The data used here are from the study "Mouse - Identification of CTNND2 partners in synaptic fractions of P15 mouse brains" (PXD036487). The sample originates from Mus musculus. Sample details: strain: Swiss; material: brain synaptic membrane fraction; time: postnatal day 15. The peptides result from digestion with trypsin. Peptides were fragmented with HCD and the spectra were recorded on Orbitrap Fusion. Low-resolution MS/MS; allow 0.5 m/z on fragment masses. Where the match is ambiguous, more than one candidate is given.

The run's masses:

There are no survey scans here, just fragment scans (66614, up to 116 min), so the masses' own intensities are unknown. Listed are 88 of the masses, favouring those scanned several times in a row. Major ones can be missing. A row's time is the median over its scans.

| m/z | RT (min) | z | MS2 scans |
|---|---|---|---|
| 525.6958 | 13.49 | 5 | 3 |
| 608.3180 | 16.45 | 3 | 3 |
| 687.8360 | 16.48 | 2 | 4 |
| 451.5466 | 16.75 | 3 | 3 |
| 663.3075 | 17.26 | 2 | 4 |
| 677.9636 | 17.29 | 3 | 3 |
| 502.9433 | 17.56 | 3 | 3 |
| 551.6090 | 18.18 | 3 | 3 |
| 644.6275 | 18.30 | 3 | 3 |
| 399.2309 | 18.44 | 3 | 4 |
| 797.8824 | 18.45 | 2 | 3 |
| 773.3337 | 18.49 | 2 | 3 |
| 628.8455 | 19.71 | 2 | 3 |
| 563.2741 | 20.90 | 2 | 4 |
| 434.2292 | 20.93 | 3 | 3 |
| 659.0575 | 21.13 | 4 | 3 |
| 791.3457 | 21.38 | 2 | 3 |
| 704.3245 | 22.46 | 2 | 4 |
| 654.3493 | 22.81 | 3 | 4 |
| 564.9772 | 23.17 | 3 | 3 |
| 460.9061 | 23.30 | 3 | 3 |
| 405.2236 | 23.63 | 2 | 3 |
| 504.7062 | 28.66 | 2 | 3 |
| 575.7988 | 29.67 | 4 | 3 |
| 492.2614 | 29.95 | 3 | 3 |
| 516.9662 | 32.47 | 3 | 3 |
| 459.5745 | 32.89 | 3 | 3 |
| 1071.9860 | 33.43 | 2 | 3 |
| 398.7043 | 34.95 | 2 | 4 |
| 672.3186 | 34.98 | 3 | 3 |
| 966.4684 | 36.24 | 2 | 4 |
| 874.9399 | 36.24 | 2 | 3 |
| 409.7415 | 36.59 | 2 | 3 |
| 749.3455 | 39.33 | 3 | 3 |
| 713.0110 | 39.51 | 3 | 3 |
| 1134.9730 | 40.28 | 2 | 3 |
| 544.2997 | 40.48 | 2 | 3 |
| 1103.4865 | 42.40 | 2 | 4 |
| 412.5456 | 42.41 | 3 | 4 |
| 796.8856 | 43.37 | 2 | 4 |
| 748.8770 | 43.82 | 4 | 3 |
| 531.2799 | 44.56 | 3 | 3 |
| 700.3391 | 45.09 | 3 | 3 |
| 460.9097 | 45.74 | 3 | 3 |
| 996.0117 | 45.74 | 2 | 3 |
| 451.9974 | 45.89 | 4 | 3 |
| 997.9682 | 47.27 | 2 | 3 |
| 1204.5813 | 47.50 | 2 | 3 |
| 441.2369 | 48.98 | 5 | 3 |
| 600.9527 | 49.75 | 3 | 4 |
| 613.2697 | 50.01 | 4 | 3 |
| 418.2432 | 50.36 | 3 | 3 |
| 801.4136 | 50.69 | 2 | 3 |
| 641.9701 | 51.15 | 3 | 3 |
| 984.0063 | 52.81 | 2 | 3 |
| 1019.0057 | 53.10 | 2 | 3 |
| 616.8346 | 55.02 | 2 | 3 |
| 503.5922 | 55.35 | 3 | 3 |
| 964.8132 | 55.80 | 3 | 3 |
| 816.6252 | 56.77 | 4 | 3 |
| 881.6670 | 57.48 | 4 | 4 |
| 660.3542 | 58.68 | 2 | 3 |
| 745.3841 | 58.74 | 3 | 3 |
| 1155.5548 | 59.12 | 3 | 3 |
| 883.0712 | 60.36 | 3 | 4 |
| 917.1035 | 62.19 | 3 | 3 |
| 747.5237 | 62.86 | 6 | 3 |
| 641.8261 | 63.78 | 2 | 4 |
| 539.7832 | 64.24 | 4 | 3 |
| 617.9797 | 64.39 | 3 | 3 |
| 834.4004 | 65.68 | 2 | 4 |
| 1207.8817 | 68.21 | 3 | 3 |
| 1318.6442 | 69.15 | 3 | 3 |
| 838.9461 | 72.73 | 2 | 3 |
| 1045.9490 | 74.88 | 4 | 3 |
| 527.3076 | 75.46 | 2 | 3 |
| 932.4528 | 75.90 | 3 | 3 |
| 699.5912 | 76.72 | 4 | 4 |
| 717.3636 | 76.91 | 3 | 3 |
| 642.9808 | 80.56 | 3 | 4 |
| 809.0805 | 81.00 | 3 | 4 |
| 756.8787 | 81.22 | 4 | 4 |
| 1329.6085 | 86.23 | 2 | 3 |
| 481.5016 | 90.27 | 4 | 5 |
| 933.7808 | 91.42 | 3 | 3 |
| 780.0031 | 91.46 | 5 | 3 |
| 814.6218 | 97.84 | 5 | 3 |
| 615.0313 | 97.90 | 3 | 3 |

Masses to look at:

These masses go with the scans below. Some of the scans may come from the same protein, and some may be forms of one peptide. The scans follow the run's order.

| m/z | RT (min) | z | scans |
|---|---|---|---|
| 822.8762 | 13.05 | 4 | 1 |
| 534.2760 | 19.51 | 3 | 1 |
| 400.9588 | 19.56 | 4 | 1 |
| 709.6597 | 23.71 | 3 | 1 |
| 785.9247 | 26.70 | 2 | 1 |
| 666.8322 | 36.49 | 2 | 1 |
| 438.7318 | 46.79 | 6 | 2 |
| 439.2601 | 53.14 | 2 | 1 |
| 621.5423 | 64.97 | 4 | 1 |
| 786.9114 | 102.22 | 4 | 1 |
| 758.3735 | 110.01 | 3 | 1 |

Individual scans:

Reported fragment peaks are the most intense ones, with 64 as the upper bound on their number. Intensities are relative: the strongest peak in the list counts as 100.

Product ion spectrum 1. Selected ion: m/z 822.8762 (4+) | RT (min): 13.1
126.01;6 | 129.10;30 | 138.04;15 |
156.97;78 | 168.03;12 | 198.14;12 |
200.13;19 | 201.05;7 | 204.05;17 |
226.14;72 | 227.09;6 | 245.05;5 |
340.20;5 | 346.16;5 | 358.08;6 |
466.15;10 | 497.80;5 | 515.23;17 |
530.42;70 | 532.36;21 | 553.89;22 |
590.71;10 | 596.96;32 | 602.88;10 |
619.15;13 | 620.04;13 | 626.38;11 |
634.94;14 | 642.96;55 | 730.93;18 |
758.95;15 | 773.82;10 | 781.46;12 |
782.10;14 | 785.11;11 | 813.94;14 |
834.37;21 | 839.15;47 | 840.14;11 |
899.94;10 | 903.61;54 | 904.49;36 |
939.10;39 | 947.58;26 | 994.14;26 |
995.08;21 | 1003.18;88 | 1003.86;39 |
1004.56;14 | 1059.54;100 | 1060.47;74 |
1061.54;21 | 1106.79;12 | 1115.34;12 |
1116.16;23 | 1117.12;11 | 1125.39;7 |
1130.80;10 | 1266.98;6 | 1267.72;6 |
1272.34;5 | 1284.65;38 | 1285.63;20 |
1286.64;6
Leading candidate: GTAKPSSSSKDGGGENTDEAQPQPQSQSPSSNK
Match confidence: probable, 90%
Matched peaks: 129.10: y1-18 | 340.20: b4-18 | 358.08: b4 | 530.42: y10(2+) | 532.36: y5 | 602.88: b19(3+) | 619.15: y6 | 626.38: b20(3+) | 642.96: y12(2+) | 730.93: b16(2+) | 781.46: b17(2+) | 834.37: y8 | 839.15: b18(2+) | 903.61: b19(2+) | 939.10: b20(2+) | 994.14: b21-18(2+) | 1003.18: b21(2+) | 1059.54: y10 | 1060.47: y10 M+1 | 1106.79: b23-18(2+) | 1115.34: b23(2+) | 1267.72: y12-17 | 1284.65: y12 | 1285.63: y12 M+1

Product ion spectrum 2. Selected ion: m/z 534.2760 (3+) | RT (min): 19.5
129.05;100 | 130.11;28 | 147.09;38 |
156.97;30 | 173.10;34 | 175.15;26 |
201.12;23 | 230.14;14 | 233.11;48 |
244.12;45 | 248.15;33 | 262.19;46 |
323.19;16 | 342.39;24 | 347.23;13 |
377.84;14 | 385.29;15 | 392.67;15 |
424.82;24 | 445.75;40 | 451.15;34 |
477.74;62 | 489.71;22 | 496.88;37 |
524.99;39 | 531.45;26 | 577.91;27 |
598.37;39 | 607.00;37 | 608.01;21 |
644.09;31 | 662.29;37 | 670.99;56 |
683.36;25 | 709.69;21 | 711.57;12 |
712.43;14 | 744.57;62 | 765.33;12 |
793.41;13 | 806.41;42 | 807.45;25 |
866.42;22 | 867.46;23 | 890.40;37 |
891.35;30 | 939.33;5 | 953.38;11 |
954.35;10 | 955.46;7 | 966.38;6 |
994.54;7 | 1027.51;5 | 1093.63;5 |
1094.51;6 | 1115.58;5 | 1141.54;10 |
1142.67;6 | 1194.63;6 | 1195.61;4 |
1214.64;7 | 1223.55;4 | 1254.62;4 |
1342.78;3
Leading candidate: IFKANHPMDAEVTK
Match confidence: secure, 99%
Matched peaks: 129.05: y1-18 | 147.09: y1 | 230.14: y2-18 | 233.11: a2 | 248.15: y2 | 347.23: y3 | 445.75: y8(2+) | 496.88: y13(3+) | 607.00: y11(2+) | 662.29: y6 | 670.99: y12(2+) | 683.36: a6 | 711.57: b6 | 744.57: y13(2+) | 793.41: y7 | 890.40: y8 | 939.33: b8 | 1027.51: y9 | 1141.54: y10 | 1142.67: y10 M+1 | 1194.63: y11-18 | 1195.61: y11-18 M+1 | 1254.62: b11

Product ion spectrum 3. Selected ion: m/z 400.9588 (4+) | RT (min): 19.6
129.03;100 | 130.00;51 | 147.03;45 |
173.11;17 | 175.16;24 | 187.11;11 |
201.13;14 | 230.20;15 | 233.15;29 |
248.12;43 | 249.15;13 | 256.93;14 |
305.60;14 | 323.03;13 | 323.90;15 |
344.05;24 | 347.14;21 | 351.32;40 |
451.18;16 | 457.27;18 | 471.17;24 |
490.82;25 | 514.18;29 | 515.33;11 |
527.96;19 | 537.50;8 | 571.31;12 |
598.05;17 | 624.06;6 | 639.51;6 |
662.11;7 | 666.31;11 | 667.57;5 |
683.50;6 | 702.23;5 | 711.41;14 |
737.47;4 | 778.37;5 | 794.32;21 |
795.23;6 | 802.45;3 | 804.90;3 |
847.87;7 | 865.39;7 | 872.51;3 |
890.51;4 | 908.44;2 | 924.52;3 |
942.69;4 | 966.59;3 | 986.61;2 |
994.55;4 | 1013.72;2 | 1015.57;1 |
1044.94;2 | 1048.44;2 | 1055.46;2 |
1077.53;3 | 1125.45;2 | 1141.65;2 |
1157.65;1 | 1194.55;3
Same neutral mass as scan 2, in a different charge state and at about the same time. Shared peaks include that scan's b6, y1, y2, y3, y8 and y10.
Leading candidate: IFKANHPMDAEVTK
Match confidence: secure, 99%
Matched peaks: 129.03: y1-18 | 147.03: y1 | 230.20: y2-18 | 233.15: a2 | 248.12: y2 | 347.14: y3 | 514.18: y9(2+) | 527.96: b9(2+) | 571.31: y10(2+) | 711.41: b6 | 890.51: y8 | 1125.45: b10 | 1141.65: y10 | 1194.55: y11-18

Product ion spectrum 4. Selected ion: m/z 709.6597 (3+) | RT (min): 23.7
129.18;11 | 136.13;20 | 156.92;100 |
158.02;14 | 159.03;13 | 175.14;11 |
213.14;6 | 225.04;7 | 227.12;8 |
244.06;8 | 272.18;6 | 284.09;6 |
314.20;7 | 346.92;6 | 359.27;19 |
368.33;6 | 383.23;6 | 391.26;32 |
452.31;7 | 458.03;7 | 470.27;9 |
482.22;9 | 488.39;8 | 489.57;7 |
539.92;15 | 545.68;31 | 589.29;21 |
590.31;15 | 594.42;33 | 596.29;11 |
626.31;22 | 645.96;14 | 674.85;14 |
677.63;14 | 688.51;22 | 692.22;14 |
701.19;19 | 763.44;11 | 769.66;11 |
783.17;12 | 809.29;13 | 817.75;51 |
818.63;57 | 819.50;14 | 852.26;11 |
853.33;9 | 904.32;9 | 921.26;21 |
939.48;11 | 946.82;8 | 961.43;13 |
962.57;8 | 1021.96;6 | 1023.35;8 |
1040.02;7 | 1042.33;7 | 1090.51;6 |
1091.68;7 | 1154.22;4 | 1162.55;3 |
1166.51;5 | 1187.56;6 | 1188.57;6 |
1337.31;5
Leading candidate: SSAHVGSPESPEGSEVTEPSR isolated at M+1
Match confidence: secure, 99%
Matched peaks: 175.14: y1 or b2 | 359.27: y3 | 383.23: b4 | 470.27: b10(2+) or y4-18 | 482.22: b5 | 488.39: y4 | 545.68: y10(2+) | 589.29: y5 | 594.42: y11(2+) | 626.31: b7 | 688.51: y6 | 769.66: b16(2+) | 939.48: b10 | 961.43: y9 | 962.57: y9 M+1 | 1090.51: y10 | 1187.56: y11

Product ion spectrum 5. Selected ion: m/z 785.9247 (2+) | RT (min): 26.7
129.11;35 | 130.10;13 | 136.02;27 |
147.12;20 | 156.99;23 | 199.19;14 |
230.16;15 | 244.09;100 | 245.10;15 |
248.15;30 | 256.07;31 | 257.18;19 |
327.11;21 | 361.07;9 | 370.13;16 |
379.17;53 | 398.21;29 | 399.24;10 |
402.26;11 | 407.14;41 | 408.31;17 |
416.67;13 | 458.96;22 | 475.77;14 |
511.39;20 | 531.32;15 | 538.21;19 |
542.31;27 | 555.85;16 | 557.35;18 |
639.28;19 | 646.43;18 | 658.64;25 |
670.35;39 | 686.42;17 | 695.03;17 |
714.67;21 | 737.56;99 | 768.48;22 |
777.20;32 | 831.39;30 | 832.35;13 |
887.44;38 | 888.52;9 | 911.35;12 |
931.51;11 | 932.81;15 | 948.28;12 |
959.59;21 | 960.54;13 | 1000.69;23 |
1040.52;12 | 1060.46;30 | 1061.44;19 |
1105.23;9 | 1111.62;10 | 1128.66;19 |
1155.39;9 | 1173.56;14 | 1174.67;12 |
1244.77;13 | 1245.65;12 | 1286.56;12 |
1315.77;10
Leading candidate: AALAALTKGQDESAPK
Match confidence: secure, 99%
Matched peaks: 129.11: y1-18 | 147.12: y1 | 244.09: y2 | 256.07: b3 | 327.11: b4 | 370.13: a5 | 398.21: b5 | 399.24: b5 M+1 | 402.26: y4 | 407.14: y8-18(2+) | 511.39: b6 | 531.32: y5 | 777.20: parent-18(2+) | 831.39: y8 | 832.35: y8 M+1 | 959.59: y9 | 960.54: y9 M+1 | 1040.52: b11 | 1060.46: y10 | 1061.44: y10 M+1 | 1173.56: y11 | 1174.67: y11 M+1 | 1315.77: y13

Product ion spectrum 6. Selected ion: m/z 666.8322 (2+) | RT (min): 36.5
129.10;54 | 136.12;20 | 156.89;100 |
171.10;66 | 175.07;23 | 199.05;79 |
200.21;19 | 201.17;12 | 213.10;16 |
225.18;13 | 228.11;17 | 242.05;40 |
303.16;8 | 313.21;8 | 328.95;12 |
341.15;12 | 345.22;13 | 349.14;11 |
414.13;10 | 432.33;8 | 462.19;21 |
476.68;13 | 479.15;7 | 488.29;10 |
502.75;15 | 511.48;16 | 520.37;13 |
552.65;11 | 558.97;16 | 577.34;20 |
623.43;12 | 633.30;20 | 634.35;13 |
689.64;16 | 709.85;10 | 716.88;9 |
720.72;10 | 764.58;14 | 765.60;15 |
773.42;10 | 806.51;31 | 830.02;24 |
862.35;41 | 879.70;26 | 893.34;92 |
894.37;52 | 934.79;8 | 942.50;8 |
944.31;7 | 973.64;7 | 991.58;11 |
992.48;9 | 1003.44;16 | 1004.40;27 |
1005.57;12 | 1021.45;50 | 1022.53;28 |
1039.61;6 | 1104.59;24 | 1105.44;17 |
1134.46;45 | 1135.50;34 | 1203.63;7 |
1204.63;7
Leading candidate: VVIQSNDDIACR
Match confidence: secure, 99%
Matched peaks: 171.10: a2 | 175.07: y1 | 199.05: b2 | 349.14: y3 | 462.19: y4 | 511.48: y9(2+) | 577.34: y5 | 806.51: y7 | 893.34: y8 | 894.37: y8 M+1 | 1003.44: y9-18 | 1004.40: y9-17 | 1005.57: y9-17 M+1 | 1021.45: y9 | 1022.53: y9 M+1 | 1134.46: y10 | 1135.50: y10 M+1

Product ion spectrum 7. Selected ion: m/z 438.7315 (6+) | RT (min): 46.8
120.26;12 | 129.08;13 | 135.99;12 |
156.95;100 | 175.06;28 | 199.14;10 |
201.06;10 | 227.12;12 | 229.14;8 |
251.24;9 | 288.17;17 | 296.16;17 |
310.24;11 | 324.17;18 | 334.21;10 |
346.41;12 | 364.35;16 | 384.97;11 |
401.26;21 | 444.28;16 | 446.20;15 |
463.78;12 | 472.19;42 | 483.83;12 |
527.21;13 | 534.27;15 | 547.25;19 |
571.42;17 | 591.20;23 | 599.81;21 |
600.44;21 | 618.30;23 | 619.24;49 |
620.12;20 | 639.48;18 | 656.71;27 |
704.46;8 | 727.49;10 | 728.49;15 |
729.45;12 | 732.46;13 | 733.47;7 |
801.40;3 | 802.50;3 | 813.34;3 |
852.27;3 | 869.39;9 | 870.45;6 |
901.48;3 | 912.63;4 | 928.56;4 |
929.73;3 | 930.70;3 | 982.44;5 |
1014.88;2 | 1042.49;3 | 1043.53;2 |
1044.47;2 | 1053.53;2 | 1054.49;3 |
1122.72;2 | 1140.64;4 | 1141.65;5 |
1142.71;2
Leading candidate: VSRVEFLPVHWHSALGGHATGVDR
Match confidence: secure, 99%
Matched peaks: 156.95: y1-18 | 175.06: y1 | 446.20: y4 | 527.21: y11(2+) | 534.27: y15(3+) | 547.25: y5 | 599.81: y17(3+) | 618.30: y6 | 619.24: b17-18(3+) | 639.48: y13(2+) | 732.46: y14(2+) | 813.34: b7-18 | 852.27: y9-17 | 869.39: y9 | 870.45: y9 M+1 | 928.56: b8 | 982.44: y10 | 1053.53: y11 | 1140.64: y12

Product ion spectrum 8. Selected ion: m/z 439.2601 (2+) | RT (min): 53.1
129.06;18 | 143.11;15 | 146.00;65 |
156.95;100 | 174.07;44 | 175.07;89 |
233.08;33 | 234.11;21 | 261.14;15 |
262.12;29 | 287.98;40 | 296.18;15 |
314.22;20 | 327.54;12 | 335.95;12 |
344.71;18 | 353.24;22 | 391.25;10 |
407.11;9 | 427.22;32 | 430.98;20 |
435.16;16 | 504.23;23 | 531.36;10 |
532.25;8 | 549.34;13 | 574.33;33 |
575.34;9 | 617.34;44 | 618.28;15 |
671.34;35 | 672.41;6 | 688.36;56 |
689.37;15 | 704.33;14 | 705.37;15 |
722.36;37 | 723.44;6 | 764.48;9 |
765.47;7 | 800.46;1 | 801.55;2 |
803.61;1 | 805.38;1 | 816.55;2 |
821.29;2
Leading candidate: LFILESR
Match confidence: secure, 99%
Matched peaks: 156.95: y1-18 | 175.07: y1 | 233.08: a2 | 261.14: b2 | 262.12: y2 | 391.25: y3 | 504.23: y4 | 617.34: y5 | 618.28: y5 M+1 | 764.48: y6

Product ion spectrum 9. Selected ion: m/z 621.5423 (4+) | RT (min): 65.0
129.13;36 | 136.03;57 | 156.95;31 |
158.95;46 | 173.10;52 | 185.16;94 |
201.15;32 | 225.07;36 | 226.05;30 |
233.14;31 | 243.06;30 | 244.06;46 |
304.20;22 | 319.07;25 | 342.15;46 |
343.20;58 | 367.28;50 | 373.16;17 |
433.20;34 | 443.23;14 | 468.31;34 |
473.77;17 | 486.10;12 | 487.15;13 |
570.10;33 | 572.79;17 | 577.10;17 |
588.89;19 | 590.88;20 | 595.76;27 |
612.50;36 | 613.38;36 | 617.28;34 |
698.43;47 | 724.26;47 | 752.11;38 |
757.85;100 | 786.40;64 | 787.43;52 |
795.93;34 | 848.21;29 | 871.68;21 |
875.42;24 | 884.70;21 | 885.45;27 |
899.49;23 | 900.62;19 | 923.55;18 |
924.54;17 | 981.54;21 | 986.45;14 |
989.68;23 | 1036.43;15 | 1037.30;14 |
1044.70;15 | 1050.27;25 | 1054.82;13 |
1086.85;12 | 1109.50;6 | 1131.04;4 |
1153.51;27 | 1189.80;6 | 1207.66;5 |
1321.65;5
Leading candidate: VLTVLREYINECDSDYHEER
Match confidence: secure, 99%
Matched peaks: 136.03: immonium Y | 185.16: a2 | 304.20: y2 | 342.15: b6(2+) | 367.28: y5(2+) | 433.20: y3 | 468.31: y7(2+) | 570.10: y4 | 617.28: parent-18(4+) | 724.26: y17(3+) | 757.85: y18(3+) | 848.21: y6 | 1036.43: y16(2+) | 1050.27: y8 | 1153.51: y9

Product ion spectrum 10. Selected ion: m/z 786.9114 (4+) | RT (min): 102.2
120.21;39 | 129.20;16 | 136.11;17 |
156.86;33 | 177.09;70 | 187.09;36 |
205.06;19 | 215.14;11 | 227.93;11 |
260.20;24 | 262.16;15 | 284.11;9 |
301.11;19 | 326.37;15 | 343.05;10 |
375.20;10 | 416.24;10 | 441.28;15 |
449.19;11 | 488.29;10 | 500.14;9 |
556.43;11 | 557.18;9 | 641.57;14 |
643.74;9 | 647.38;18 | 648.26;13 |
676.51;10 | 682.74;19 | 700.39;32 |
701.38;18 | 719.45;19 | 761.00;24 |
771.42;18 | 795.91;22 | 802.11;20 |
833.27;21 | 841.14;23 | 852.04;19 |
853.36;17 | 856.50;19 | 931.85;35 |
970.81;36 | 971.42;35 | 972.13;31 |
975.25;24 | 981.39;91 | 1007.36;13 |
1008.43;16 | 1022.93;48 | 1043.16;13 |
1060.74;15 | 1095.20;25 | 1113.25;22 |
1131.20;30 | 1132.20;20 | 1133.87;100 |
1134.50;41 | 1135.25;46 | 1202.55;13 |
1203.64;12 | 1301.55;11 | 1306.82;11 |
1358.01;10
Leading candidate: GFFNIYHPLDPVAYRLEPMIAPDLDLK
Match confidence: secure, 99%
Matched peaks: 120.21: immonium F | 129.20: y1-18 | 136.11: immonium Y | 177.09: a2 | 187.09: b2-18 | 205.06: b2 | 260.20: y2 | 375.20: y3 | 449.19: b4-17 | 488.29: y4 | 700.39: y6 | 701.38: y6 M+1 | 771.42: y7 | 802.11: y21(3+) | 856.50: y22(3+) | 931.85: y24(3+) | 970.81: y17(2+) | 1131.20: b19(2+) | 1133.87: y20(2+) | 1202.55: y21(2+) | 1301.55: b11

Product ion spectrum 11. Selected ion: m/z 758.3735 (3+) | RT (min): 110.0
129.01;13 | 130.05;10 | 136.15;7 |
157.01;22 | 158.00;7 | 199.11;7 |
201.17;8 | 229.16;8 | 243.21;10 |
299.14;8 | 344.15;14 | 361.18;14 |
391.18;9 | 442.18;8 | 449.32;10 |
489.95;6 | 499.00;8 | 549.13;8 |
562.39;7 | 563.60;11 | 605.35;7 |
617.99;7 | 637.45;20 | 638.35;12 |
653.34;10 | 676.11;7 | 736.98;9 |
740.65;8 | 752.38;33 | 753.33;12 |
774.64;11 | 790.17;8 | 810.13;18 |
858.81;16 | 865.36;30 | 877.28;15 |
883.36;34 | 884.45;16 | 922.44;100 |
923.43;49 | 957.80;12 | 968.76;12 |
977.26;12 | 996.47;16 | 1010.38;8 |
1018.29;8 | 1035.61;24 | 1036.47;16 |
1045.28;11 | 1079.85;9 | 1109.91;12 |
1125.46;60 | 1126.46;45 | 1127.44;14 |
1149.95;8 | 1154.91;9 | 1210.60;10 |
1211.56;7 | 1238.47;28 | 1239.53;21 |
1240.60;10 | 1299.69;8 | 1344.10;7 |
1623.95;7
Leading candidate: RAYMMDDLELIGLDYLWR
Match confidence: secure, 99%
Matched peaks: 129.01: a1 | 136.15: immonium Y | 157.01: y1-18 | 344.15: y2-17 | 361.18: y2 | 391.18: b3 | 442.18: b7(2+) | 499.00: b8(2+) | 563.60: b9(2+) | 637.45: y4 | 653.34: b5 | 752.38: y5 | 865.36: y6 or b7-18 | 883.36: b7 | 884.45: b7 M+1 | 922.44: y7 | 923.43: y7 M+1 | 996.47: b8 | 1035.61: y8 | 1036.47: y8 M+1 | 1125.46: b9 | 1126.46: b9 M+1 | 1238.47: b10 | 1239.53: b10 M+1

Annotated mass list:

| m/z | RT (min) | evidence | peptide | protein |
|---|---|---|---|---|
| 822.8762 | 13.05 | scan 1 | GTAKPSSSSKDGGGENTDEAQPQPQSQSPSSNK | Ppp2r5d |
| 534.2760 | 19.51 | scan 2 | IFKANHPMDAEVTK | Ap2a1 |
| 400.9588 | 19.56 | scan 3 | IFKANHPMDAEVTK | Ap2a1 |
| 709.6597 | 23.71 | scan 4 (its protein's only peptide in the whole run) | SSAHVGSPESPEGSEVTEPSR isolated at M+1 | Adam11 (rests on one peptide) |
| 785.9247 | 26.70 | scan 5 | AALAALTKGQDESAPK | Sec23ip |
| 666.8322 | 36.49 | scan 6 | VVIQSNDDIACR | Usp9x |
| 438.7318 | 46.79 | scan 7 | VSRVEFLPVHWHSALGGHATGVDR | Sec23ip |
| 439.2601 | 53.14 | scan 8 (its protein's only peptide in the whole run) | LFILESR | Pcdha7 (rests on one peptide) |
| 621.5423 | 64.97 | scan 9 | VLTVLREYINECDSDYHEER | Usp9x |
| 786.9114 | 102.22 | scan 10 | GFFNIYHPLDPVAYRLEPMIAPDLDLK | Sec23ip |
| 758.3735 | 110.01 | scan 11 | RAYMMDDLELIGLDYLWR | Usp9x |

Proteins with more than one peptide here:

- Scans 5, 7 and 10: 3 peptides of SEC23-interacting protein (Sec23ip, Q6NZC7). These scans cover residues 488-511, 714-729 and 814-840 of its 998 residues.
- Scans 6, 9 and 11: 3 peptides of Ubiquitin carboxyl-terminal hydrolase 9X (Usp9x, P70398). These scans cover residues 759-788 and 853-872 of its 2559 residues.